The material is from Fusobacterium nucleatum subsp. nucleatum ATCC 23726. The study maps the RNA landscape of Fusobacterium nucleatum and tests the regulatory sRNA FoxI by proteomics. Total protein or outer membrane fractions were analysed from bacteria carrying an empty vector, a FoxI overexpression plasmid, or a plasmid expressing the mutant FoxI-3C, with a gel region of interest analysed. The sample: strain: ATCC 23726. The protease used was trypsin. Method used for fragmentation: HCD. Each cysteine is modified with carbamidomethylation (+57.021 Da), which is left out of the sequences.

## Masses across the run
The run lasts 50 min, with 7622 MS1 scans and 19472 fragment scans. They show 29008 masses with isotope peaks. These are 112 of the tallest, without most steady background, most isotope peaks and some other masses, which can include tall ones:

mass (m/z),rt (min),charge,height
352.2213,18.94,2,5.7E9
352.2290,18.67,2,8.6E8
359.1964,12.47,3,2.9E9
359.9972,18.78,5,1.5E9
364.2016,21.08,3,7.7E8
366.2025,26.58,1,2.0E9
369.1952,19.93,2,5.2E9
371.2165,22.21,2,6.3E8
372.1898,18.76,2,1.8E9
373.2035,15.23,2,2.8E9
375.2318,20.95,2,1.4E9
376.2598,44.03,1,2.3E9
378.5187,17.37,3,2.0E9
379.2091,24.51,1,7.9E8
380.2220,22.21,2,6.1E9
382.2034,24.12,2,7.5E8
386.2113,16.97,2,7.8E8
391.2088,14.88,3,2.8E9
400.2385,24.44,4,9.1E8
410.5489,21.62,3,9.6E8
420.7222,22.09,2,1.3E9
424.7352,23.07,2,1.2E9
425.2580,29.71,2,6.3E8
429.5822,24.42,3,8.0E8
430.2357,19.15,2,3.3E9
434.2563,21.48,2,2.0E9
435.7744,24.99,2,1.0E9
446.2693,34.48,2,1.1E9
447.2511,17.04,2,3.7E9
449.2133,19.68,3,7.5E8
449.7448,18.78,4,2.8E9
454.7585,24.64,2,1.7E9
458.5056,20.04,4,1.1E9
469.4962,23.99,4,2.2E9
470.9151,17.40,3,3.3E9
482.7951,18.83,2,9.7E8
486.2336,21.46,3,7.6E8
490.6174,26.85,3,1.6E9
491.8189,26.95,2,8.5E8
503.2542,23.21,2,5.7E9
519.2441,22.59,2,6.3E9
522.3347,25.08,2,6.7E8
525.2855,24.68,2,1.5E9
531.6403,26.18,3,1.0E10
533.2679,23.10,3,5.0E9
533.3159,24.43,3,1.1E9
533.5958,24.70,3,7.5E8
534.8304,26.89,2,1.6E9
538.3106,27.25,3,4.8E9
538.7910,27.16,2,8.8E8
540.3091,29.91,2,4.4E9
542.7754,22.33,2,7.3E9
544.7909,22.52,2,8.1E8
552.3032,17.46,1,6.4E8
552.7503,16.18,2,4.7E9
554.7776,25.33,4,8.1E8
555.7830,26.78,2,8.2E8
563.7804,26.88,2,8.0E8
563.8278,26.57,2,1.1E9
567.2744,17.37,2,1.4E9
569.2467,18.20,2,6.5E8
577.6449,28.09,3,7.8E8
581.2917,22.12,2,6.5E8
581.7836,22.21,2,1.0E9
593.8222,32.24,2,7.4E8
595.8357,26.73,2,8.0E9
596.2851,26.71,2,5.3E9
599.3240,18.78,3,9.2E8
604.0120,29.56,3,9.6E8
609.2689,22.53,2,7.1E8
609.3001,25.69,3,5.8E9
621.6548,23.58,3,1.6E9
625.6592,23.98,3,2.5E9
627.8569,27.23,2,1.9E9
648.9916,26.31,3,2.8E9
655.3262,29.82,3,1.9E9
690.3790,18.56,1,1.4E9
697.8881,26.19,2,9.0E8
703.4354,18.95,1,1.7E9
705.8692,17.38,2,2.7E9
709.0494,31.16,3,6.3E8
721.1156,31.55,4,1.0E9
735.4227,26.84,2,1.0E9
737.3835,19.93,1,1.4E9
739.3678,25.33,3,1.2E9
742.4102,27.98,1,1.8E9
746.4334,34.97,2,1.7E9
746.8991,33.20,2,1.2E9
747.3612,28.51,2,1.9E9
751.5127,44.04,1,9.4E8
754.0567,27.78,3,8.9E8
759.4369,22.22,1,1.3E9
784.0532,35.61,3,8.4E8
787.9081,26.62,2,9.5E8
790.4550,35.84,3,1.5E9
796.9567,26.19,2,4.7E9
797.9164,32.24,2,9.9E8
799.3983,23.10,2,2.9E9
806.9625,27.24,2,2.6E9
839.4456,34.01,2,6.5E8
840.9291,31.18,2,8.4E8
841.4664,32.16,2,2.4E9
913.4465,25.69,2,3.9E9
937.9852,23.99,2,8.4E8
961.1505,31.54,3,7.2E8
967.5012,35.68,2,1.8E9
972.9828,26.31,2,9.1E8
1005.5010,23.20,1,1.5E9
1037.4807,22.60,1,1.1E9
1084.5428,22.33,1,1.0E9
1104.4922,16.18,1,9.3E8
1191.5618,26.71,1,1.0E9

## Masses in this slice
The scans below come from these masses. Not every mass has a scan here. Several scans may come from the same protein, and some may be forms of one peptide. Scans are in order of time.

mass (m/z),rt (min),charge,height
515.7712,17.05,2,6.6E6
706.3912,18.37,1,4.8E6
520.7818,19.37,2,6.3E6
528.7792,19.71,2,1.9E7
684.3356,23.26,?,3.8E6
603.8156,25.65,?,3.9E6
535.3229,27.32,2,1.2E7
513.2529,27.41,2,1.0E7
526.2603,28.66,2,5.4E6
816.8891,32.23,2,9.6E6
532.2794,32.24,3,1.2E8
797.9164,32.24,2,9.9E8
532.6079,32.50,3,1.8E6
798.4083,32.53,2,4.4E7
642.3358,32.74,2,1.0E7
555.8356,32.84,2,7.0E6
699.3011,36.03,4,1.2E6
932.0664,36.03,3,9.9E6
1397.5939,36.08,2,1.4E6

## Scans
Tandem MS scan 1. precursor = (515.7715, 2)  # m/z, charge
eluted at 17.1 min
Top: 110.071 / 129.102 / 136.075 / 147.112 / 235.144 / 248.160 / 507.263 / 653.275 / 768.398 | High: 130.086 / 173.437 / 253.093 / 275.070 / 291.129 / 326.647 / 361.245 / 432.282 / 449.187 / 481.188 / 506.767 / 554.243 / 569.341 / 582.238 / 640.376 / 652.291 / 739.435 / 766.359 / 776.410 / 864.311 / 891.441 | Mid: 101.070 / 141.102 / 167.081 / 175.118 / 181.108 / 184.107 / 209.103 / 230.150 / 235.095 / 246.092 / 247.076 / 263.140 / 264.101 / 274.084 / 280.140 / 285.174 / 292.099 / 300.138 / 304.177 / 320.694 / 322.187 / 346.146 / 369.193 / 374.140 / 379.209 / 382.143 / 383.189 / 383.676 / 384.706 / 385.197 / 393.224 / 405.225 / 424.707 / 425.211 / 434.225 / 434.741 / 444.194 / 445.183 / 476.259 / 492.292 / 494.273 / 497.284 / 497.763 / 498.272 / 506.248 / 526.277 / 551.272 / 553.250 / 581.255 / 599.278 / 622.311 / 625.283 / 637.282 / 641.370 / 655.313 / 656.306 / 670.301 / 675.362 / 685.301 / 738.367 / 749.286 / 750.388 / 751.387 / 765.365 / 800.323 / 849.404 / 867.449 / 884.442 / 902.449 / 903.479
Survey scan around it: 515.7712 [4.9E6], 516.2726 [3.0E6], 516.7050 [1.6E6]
What it could be: {"QM[+31.9898]VAHALTK": "90%"}
Interpreted peaks: 147.112 is y1, 248.160 is y2, 361.245 is y3, 432.282 is y4, 569.341 is y5, 285.174 is y5^2, 640.376 is y6, 320.694 is y6^2, 739.435 is y7, 292.099 is b2, 300.138 is b5^2, 670.301 is b6, 884.442 is b8, 129.102 is y1-H2O, 130.086 is y1-NH3, 230.150 is y2-H2O, 274.084 is b2-H2O, 275.070 is b2-NH3, 374.140 is b3-NH3, 444.194 is b4-H2O, 445.183 is b4-NH3, 581.255 is b5-H2O, 582.238 is b5-NH3, 291.129 is b5-H2O^2, 652.291 is b6-H2O, 653.275 is b6-NH3, 326.647 is b6-H2O^2, 765.365 is b7-H2O, 766.359 is b7-NH3, 383.189 is b7-H2O^2, 383.676 is b7-NH3^2, 101.070 is a1, 264.101 is a2, 506.767 is precursor-H2O^2, 507.263 is precursor-NH3^2, 181.108 is internal AH-CO, 209.103 is internal AH, 280.140 is internal AHA, 322.187 is internal HAL, 379.209 is internal VAHA, 393.224 is internal AHAL, 110.071 is H immonium

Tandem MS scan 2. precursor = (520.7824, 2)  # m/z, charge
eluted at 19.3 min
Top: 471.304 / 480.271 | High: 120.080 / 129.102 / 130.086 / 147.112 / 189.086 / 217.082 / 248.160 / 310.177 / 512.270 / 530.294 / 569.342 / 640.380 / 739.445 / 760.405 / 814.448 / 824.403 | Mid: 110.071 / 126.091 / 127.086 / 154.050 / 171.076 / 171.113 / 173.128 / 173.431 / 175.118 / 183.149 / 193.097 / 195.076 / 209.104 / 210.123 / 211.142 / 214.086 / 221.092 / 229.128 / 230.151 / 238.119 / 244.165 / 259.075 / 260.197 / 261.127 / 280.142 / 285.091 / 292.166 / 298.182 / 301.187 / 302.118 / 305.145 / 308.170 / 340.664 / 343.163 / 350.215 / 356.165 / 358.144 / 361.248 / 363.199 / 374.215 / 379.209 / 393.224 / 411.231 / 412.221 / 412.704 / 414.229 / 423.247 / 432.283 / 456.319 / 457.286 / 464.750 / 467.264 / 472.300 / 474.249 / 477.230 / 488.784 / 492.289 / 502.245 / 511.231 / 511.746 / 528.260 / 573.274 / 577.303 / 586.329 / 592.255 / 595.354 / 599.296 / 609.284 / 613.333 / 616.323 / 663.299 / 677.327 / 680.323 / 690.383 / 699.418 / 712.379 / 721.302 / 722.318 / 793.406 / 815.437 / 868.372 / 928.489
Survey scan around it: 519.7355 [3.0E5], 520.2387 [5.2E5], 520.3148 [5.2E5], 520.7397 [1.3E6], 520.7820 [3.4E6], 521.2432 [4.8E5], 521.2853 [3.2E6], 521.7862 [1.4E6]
Against scan 1, the neutral mass is about 10.02 Da heavier. Recurring here: scan 1's y1, y2, y3, y4, y5, y6 and y7. Shifted by that mass, divided by the ion's charge: that scan's b2 to 302.118, b5^2 to 305.145, b6 to 680.323.
What it could be: {"[+42.0106]-QMVAHALTK": "80%"}
Interpreted peaks: 147.112 is y1, 248.160 is y2, 361.248 is y3, 432.283 is y4, 569.342 is y5, 640.380 is y6, 739.445 is y7, 171.076 is b1, 302.118 is b2, 609.284 is b5, 305.145 is b5^2, 680.323 is b6, 340.664 is b6^2, 793.406 is b7, 129.102 is y1-H2O, 130.086 is y1-NH3, 230.151 is y2-H2O, 285.091 is b2-NH3, 592.255 is b5-NH3, 663.299 is b6-NH3, 512.270 is precursor-NH3^2, 280.142 is internal AHA, 308.170 is internal VAH, 379.209 is internal VAHA, 393.224 is internal AHAL, 110.071 is H immonium

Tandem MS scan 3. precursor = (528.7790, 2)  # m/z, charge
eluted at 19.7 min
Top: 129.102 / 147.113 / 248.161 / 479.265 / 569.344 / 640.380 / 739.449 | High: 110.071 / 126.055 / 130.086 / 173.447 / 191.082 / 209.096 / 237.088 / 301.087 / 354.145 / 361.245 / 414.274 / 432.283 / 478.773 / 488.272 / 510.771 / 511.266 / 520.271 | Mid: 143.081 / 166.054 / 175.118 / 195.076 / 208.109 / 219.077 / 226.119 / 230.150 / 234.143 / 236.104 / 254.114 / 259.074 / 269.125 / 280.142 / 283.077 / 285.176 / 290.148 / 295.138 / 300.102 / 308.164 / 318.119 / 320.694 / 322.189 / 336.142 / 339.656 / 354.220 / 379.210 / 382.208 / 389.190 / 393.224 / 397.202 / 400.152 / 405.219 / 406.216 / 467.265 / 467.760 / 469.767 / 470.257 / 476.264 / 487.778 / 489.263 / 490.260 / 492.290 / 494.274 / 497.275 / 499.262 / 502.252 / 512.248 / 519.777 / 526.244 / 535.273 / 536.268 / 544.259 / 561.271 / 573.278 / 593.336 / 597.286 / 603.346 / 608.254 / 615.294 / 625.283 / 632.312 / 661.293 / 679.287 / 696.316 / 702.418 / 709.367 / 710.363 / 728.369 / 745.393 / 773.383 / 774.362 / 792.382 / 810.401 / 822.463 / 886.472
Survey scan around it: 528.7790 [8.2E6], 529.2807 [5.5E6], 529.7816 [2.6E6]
Relative to scan 1, this peptide measures about 26.02 Da heavier. Shared peaks include scan 1's y2, y3, y4, y5, y5^2, y6, y6^2 and y7. Shifted by that mass: that scan's b6 to 696.316.
What it could be: {"[+42.0106]-QM[+15.9949]VAHALTK": "75%"}
Interpreted peaks: 147.113 is y1, 248.161 is y2, 361.245 is y3, 432.283 is y4, 569.344 is y5, 285.176 is y5^2, 640.380 is y6, 320.694 is y6^2, 739.449 is y7, 886.472 is y8, 625.283 is b5, 696.316 is b6, 129.102 is y1-H2O, 130.086 is y1-NH3, 230.150 is y2-H2O, 414.274 is y4-H2O, 254.114 is b2-CH4SO, 300.102 is b2-H2O, 301.087 is b2-NH3, 400.152 is b3-NH3, 608.254 is b5-NH3, 632.312 is b6-CH4SO, 679.287 is b6-NH3, 339.656 is b6-H2O^2, 792.382 is b7-NH3, 143.081 is a1, 389.190 is a3, 597.286 is a5, 519.777 is precursor-H2O^2, 520.271 is precursor-NH3^2, 280.142 is internal AHA, 322.189 is internal HAL, 379.210 is internal VAHA, 393.224 is internal AHAL, 110.071 is H immonium

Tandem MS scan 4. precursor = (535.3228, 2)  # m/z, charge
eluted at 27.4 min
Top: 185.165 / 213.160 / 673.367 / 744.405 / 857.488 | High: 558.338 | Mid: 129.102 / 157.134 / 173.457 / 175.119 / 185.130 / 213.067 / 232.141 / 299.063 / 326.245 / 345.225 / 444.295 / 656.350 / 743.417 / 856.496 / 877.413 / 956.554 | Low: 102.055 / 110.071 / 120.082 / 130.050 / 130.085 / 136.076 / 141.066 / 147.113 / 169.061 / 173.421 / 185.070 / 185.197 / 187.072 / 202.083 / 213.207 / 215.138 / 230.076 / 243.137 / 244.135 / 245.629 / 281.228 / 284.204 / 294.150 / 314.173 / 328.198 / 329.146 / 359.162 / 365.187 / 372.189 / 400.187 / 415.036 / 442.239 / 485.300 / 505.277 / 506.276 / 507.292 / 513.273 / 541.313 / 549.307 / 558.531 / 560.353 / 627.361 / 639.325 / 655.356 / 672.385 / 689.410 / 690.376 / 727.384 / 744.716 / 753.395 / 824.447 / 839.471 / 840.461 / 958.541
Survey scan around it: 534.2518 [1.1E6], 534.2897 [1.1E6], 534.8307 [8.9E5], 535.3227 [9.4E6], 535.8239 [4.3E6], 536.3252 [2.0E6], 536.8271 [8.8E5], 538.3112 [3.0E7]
What it could be: {"IVIAN[+0.9840]NVIGR": "99%"}
Interpreted peaks: 175.119 is y1, 232.141 is y2, 345.225 is y3, 444.295 is y4, 558.338 is y5, 673.367 is y6, 744.405 is y7, 857.488 is y8, 956.554 is y9, 213.160 is b2, 326.245 is b3, 328.198 is y3-NH3, 541.313 is y5-NH3, 840.461 is y8-NH3, 185.165 is a2, 157.134 is internal IA-CO, 185.130 is internal IA, 187.072 is internal AN[+0.9840], 202.083 is internal N[+0.9840]N-CO, 230.076 is internal N[+0.9840]N, 329.146 is internal N[+0.9840]NV, 400.187 is internal AN[+0.9840]NV

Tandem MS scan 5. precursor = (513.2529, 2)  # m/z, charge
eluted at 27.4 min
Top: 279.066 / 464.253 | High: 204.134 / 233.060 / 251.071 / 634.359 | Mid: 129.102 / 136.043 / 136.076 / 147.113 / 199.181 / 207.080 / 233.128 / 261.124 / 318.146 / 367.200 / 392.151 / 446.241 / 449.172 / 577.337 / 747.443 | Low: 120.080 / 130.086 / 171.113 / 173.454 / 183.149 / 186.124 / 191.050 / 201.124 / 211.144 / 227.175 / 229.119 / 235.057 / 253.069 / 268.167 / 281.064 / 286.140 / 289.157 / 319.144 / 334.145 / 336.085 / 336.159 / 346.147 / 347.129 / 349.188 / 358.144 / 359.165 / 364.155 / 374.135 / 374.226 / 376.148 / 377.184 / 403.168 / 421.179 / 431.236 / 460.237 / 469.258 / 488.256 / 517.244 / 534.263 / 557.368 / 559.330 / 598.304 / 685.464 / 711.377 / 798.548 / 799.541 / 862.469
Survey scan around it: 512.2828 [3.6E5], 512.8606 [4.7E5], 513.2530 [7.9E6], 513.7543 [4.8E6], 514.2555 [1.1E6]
What it could be: {"M[+31.9898]DLGLPYGK": "90%"}
Interpreted peaks: 147.113 is y1, 204.134 is y2, 367.200 is y3, 464.253 is y4, 577.337 is y5, 634.359 is y6, 747.443 is y7, 374.226 is y7^2, 862.469 is y8, 279.066 is b2, 392.151 is b3, 449.172 is b4, 129.102 is y1-H2O, 130.086 is y1-NH3, 186.124 is y2-H2O, 349.188 is y3-H2O, 446.241 is y4-H2O, 136.043 is a1, 251.071 is a2, 364.155 is a3, 421.179 is a4, 171.113 is internal LG, 183.149 is internal LP-CO, 201.124 is internal DL-CO, 211.144 is internal LP, 229.119 is internal DL, 233.128 is internal PY-CO, 261.124 is internal PY, 268.167 is internal GLP, 286.140 is internal DLG, 318.146 is internal PYG, 136.076 is Y immonium

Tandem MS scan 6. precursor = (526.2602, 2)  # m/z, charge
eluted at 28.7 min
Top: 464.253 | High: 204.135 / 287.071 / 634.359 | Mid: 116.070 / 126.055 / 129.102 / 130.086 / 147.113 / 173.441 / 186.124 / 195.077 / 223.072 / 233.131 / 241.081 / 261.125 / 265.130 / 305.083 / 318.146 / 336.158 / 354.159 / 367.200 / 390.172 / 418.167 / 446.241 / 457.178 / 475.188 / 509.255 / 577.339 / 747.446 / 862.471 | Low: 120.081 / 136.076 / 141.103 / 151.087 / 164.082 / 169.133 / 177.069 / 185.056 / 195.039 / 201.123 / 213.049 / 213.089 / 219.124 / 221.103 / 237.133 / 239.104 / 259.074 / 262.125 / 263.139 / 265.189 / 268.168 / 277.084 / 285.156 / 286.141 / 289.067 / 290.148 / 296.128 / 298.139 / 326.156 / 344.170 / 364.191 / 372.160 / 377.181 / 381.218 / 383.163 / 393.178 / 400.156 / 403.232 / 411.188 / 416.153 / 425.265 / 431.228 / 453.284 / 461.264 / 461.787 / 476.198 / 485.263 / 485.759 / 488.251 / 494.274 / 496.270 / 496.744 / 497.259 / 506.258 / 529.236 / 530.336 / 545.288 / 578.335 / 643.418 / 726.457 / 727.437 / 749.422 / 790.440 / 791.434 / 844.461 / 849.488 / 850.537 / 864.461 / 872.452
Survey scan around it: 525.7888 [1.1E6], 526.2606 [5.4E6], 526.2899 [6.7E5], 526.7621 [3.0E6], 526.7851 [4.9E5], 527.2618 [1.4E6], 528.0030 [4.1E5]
Against scan 5, the neutral mass is about 26.01 Da heavier. Shared peaks include scan 5's y1, y2, y3, y4, y5, y6, y7 and y8. Shifted by that mass: that scan's b2 to 305.083, b3 to 418.167, b4 to 475.188.
What it could be: {"[+42.0106]-M[+15.9949]DLGLPYGK": "90%"}
Interpreted peaks: 147.113 is y1, 204.135 is y2, 367.200 is y3, 464.253 is y4, 577.339 is y5, 634.359 is y6, 747.446 is y7, 862.471 is y8, 305.083 is b2, 418.167 is b3, 475.188 is b4, 129.102 is y1-H2O, 130.086 is y1-NH3, 186.124 is y2-H2O, 446.241 is y4-H2O, 844.461 is y8-H2O, 241.081 is b2-CH4SO, 287.071 is b2-H2O, 400.156 is b3-H2O, 411.188 is b4-CH4SO, 457.178 is b4-H2O, 277.084 is a2, 390.172 is a3, 233.131 is internal PY-CO, 261.125 is internal PY, 268.168 is internal GLP, 286.141 is internal DLG, 318.146 is internal PYG, 136.076 is Y immonium

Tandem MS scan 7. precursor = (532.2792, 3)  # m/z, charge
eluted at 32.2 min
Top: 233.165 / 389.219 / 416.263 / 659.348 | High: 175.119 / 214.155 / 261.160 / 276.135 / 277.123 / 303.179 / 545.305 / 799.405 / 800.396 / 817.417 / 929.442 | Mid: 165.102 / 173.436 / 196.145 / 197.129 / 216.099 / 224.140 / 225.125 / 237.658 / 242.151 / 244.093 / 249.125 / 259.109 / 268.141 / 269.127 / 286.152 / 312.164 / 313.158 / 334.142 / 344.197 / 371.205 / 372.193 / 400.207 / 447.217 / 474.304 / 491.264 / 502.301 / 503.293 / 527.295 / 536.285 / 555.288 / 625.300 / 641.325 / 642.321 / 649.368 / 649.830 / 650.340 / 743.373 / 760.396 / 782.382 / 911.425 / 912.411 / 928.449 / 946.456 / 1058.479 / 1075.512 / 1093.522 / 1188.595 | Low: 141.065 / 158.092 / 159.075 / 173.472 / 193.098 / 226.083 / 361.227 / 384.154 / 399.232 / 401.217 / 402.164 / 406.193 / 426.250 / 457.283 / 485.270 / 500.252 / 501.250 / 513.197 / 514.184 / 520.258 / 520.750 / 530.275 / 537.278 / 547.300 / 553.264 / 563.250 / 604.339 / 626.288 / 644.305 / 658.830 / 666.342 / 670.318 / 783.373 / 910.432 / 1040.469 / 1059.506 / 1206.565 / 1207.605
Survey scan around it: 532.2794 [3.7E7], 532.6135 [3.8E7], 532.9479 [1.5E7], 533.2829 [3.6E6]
What it could be: {"IFQIFEGTNEIQR": "99%"}
Interpreted peaks: 175.119 is y1, 303.179 is y2, 416.263 is y3, 545.305 is y4, 659.348 is y5, 760.396 is y6, 817.417 is y7, 946.456 is y8, 1093.522 is y9, 261.160 is b2, 389.219 is b3, 502.301 is b4, 649.368 is b5, 158.092 is y1-NH3, 286.152 is y2-NH3, 399.232 is y3-NH3, 527.295 is y4-H2O, 642.321 is y5-NH3, 743.373 is y6-NH3, 799.405 is y7-H2O, 800.396 is y7-NH3, 400.207 is y7-H2O^2, 928.449 is y8-H2O, 929.442 is y8-NH3, 1075.512 is y9-H2O, 1188.595 is y10-H2O, 658.830 is y11-H2O^2, 371.205 is b3-H2O, 372.193 is b3-NH3, 233.165 is a2, 361.227 is a3, 141.065 is internal GT-H2O, 159.075 is internal GT, 214.155 is internal QI-CO, 216.099 is internal TN, 226.083 is internal NE-H2O, 242.151 is internal QI, 244.093 is internal NE, 276.135 is internal FQ, 334.142 is internal FEG, 402.164 is internal EGTN, 536.285 is internal FQIF

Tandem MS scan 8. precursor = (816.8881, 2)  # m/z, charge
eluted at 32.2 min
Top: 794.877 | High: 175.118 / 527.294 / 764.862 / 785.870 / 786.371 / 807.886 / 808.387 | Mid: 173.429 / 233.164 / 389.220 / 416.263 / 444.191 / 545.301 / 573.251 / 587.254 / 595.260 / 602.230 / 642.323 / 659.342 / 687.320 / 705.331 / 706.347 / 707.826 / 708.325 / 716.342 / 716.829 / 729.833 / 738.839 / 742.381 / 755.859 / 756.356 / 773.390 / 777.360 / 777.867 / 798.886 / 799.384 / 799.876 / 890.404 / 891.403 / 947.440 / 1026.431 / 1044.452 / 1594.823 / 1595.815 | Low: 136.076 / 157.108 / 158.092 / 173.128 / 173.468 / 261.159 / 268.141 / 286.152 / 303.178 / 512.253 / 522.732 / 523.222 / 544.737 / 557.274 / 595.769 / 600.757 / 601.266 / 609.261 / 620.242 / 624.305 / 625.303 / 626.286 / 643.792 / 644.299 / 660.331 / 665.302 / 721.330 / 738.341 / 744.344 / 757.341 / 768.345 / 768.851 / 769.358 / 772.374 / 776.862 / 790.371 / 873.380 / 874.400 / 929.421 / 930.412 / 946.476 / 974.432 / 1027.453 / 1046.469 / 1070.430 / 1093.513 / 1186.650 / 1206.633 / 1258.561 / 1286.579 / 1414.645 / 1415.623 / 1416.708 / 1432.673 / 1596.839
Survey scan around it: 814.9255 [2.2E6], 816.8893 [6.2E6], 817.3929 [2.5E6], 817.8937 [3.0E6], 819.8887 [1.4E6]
What it could be: not identified

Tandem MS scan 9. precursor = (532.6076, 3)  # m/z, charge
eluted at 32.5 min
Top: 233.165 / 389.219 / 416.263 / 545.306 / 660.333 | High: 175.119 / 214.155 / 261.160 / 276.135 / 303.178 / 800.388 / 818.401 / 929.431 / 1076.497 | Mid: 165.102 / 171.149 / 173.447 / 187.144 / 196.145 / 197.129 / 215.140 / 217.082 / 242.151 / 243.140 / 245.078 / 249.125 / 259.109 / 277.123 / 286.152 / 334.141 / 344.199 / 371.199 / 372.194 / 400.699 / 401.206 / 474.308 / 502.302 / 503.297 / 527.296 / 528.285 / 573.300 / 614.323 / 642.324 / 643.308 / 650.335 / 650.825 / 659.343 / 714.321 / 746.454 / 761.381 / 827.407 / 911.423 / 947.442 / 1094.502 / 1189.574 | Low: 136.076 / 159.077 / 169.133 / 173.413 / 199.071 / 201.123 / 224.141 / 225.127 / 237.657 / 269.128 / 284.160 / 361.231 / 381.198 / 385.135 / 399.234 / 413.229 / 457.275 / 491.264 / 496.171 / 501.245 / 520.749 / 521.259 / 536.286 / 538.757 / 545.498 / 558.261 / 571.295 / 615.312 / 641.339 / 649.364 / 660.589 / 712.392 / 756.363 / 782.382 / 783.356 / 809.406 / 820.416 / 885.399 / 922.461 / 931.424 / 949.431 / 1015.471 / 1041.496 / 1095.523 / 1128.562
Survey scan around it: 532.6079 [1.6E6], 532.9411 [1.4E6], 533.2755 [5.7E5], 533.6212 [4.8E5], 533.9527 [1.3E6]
Relative to scan 7, this peptide measures about 0.99 Da heavier. Recurring here: that scan's b2, b3, b4, y1, y2, y3 and y4. Moved by the same mass: scan 7's y5 to 660.333, y6 to 761.381, y7 to 818.401, y8 to 947.442.
What it could be: {"IFQIFEGTN[+0.9840]EIQR": "99%"}
Interpreted peaks: 175.119 is y1, 303.178 is y2, 416.263 is y3, 545.306 is y4, 660.333 is y5, 761.381 is y6, 381.198 is y6^2, 818.401 is y7, 947.442 is y8, 261.160 is b2, 389.219 is b3, 502.302 is b4, 286.152 is y2-NH3, 399.234 is y3-NH3, 527.296 is y4-H2O, 642.324 is y5-H2O, 643.308 is y5-NH3, 800.388 is y7-H2O, 400.699 is y7-H2O^2, 929.431 is y8-H2O, 1076.497 is y9-H2O, 538.757 is y9-H2O^2, 372.194 is b3-NH3, 233.165 is a2, 474.308 is a4, 159.077 is internal GT, 199.071 is internal TN[+0.9840]-H2O, 214.155 is internal QI-CO, 217.082 is internal TN[+0.9840], 242.151 is internal QI, 245.078 is internal N[+0.9840]E, 276.135 is internal FQ, 334.141 is internal FEG, 536.286 is internal FQIF

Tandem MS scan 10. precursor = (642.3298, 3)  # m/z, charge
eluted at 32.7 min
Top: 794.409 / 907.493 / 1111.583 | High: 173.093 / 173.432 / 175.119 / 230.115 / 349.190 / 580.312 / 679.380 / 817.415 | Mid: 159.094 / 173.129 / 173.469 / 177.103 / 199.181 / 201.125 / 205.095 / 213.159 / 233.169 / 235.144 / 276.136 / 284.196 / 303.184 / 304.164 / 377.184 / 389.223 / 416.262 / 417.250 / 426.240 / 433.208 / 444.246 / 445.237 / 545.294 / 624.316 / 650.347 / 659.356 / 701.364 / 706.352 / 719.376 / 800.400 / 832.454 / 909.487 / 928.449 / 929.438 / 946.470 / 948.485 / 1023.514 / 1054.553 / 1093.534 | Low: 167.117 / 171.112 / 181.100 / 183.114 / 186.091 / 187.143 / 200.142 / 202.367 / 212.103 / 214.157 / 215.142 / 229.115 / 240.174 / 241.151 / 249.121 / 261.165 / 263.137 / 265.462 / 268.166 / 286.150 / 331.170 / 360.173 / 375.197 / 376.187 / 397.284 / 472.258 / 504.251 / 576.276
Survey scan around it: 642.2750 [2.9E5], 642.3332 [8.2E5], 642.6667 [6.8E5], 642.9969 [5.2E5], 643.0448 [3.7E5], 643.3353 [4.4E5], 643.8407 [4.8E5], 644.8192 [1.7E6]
Relative to scan 7, the neutral mass is about 330.15 Da heavier. Recurring here: that scan's y1, y3, y4, y5, y7, y8 and y9. Moved by the same mass: scan 7's b3 to 719.376 (b6 here), b4 to 832.454 (b7 here).
What it could be: {"DSKIFQIFEGTNEIQR": "98%"}
Interpreted peaks: 175.119 is y1, 416.262 is y3, 545.294 is y4, 659.356 is y5, 817.415 is y7, 946.470 is y8, 1093.534 is y9, 444.246 is b4, 719.376 is b6, 832.454 is b7, 286.150 is y2-NH3, 800.400 is y7-NH3, 928.449 is y8-H2O, 929.438 is y8-NH3, 426.240 is b4-H2O, 701.364 is b6-H2O
Likely also present: TAGFLDVYIER (2+), giving 173.093 is b2, 230.115 is b3, 304.164 is y2, 377.184 is b4, 580.312 is y4, 679.380 is y5, 794.409 is y6, 907.493 is y7, 1054.553 is y8, 1111.583 is y9

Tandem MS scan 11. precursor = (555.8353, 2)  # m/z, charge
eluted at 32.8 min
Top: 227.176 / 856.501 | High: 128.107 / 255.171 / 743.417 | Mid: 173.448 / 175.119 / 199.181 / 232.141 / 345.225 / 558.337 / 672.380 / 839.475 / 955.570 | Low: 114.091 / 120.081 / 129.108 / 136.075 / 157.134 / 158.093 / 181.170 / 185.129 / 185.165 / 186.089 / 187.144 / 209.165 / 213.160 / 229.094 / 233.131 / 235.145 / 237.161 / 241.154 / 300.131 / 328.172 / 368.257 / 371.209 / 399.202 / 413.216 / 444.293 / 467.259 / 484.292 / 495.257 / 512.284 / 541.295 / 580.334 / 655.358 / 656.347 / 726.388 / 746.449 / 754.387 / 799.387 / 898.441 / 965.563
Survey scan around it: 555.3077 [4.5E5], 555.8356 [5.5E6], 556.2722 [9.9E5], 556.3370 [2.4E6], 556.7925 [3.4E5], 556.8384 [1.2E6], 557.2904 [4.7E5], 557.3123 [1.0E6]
Against scan 4, the neutral mass is about 41.02 Da heavier. The peaks in common include scan 4's y1, y2, y3, y4 and y5.
What it could be: {"[+42.0106]-IVIANNVIGR": "85%"}
Interpreted peaks: 175.119 is y1, 232.141 is y2, 345.225 is y3, 444.293 is y4, 558.337 is y5, 672.380 is y6, 743.417 is y7, 856.501 is y8, 955.570 is y9, 255.171 is b2, 368.257 is b3, 158.093 is y1-NH3, 655.358 is y6-NH3, 726.388 is y7-NH3, 839.475 is y8-NH3, 237.161 is b2-H2O, 128.107 is a1, 227.176 is a2, 157.134 is internal IA-CO, 185.129 is internal IA, 185.165 is internal VI-CO, 186.089 is internal AN, 213.160 is internal VI, 229.094 is internal NN, 300.131 is internal ANN, 399.202 is internal ANNV, 413.216 is internal IANN, 129.108 is a1+i

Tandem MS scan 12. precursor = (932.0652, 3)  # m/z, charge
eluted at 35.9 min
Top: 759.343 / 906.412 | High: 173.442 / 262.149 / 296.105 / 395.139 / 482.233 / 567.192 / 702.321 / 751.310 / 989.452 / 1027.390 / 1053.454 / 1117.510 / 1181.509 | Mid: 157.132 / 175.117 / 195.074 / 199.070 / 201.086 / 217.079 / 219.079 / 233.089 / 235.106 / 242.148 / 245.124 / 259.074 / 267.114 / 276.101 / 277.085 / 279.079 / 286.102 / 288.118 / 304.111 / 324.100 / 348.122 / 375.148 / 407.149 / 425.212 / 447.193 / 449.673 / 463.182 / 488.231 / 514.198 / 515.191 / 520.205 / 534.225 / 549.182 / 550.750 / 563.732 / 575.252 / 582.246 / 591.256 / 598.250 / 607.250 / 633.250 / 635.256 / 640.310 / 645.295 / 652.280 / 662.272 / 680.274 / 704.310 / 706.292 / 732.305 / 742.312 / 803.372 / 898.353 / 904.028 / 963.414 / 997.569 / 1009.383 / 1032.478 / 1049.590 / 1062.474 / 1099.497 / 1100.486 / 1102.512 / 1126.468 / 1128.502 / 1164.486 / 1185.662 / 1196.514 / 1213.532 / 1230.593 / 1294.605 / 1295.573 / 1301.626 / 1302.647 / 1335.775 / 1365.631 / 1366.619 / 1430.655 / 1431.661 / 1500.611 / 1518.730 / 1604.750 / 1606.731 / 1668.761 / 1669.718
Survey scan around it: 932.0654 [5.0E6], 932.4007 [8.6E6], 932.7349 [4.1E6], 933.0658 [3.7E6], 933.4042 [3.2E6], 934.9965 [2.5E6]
What it could be: {"CYAGDIAM[+15.9949]EVSSEAIQM[+15.9949]FGGYGYSR": "99%"}
Interpreted peaks: 175.117 is y1, 262.149 is y2, 425.212 is y3, 482.233 is y4, 645.295 is y5, 702.321 is y6, 759.343 is y7, 906.412 is y8, 1053.454 is y9, 1181.509 is y10, 591.256 is y10^2, 1294.605 is y11, 1365.631 is y12, 1668.761 is y15, 324.100 is b2, 395.139 is b3, 567.192 is b5, 680.274 is b6, 751.310 is b7, 898.353 is b8, 1027.390 is b9, 1126.468 is b10, 1500.611 is b14, 245.124 is y2-NH3, 742.312 is y7-NH3, 989.452 is y9-CH4SO, 1117.510 is y10-CH4SO, 1164.486 is y10-NH3, 582.246 is y10-H2O^2, 1230.593 is y11-CH4SO, 1301.626 is y12-CH4SO, 549.182 is b5-H2O, 662.272 is b6-H2O, 1009.383 is b9-H2O, 296.105 is a2, 652.280 is a6, 201.086 is internal EA, 219.079 is internal AM[+15.9949], 235.106 is internal YA, 259.074 is internal M[+15.9949]E-H2O, 276.101 is internal QM[+15.9949], 277.085 is internal M[+15.9949]E, 288.118 is internal SEA, 348.122 is internal AM[+15.9949]E, 447.193 is internal DIAM[+15.9949]

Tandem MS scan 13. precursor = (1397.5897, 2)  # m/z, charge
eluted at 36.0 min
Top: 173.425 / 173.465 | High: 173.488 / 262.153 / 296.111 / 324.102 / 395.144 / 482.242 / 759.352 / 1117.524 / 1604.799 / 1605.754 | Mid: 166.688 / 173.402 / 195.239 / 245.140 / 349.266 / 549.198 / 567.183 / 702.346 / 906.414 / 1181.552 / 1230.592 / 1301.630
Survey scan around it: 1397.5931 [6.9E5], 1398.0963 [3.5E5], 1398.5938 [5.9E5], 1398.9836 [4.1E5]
The same neutral mass as scan 12, in a different charge state and at about the same time. Shared peaks include that scan's b2, b3, b5, y2, y4, y7 and y8.
What it could be: {"CYAGDIAM[+15.9949]EVSSEAIQM[+15.9949]FGGYGYSR": "90%"}
Interpreted peaks: 262.153 is y2, 482.242 is y4, 759.352 is y7, 906.414 is y8, 324.102 is b2, 395.144 is b3, 567.183 is b5, 1117.524 is y10-CH4SO, 296.111 is a2

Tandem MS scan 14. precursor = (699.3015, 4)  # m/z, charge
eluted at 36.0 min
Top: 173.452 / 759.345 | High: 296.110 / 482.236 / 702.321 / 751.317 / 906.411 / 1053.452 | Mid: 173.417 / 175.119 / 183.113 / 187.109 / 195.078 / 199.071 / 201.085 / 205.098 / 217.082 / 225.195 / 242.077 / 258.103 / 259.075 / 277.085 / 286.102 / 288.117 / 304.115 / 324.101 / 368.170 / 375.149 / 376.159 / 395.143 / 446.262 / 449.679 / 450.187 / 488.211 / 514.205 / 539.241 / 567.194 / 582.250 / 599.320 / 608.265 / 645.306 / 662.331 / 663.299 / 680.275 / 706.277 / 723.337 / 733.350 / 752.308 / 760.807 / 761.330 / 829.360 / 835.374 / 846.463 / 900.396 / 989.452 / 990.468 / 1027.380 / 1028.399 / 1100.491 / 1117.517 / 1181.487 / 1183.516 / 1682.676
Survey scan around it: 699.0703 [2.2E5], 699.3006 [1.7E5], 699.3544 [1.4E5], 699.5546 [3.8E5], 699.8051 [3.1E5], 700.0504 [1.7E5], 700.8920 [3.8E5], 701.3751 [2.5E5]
Same neutral mass as scan 12, in a different charge state and at about the same time. Recurring here: that scan's y1, y4, y5, y6, y7, y8, y9 and y10.
What it could be: {"CYAGDIAM[+15.9949]EVSSEAIQM[+15.9949]FGGYGYSR": "99%"}
Interpreted peaks: 175.119 is y1, 482.236 is y4, 645.306 is y5, 702.321 is y6, 759.345 is y7, 906.411 is y8, 1053.452 is y9, 1181.487 is y10, 324.101 is b2, 395.143 is b3, 567.194 is b5, 680.275 is b6, 751.317 is b7, 1027.380 is b9, 989.452 is y9-CH4SO, 582.250 is y10-H2O^2, 296.110 is a2, 286.102 is internal SSE-H2O, 304.115 is internal SSE, 375.149 is internal SSEA

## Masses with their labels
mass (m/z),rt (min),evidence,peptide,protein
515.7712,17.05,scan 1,QM[+31.9898]VAHALTK,acdA
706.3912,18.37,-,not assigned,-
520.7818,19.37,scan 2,[+42.0106]-QMVAHALTK (uncertain),"acdA, if the peptide is right"
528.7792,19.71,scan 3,[+42.0106]-QM[+15.9949]VAHALTK (uncertain),"acdA, if the peptide is right"
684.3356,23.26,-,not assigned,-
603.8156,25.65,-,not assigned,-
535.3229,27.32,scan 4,IVIAN[+0.9840]NVIGR,acdA
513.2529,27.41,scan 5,M[+31.9898]DLGLPYGK,acdA
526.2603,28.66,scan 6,[+42.0106]-M[+15.9949]DLGLPYGK,acdA
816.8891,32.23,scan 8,not assigned,-
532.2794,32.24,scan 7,IFQIFEGTNEIQR,acdA
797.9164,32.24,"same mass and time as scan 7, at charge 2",IFQIFEGTNEIQR,acdA
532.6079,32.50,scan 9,IFQIFEGTN[+0.9840]EIQR,acdA
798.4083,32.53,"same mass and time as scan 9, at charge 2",IFQIFEGTN[+0.9840]EIQR,acdA
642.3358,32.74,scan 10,DSKIFQIFEGTNEIQR,acdA
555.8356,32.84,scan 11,[+42.0106]-IVIANNVIGR,acdA
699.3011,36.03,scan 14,CYAGDIAM[+15.9949]EVSSEAIQM[+15.9949]FGGYGYSR,acdA
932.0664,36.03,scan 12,CYAGDIAM[+15.9949]EVSSEAIQM[+15.9949]FGGYGYSR,acdA
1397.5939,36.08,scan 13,CYAGDIAM[+15.9949]EVSSEAIQM[+15.9949]FGGYGYSR,acdA

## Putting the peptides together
- Scans 1, 4, 5, 6, 7, 9, 10, 11, 12, 13 and 14: 6 peptides of Acyl-CoA dehydrogenase, C-terminal domain protein (acdA, D5REL3). These scans cover residues 295-312, 319-343 and 353-378 of its 378 residues. Scans 2 and 3 may belong here too.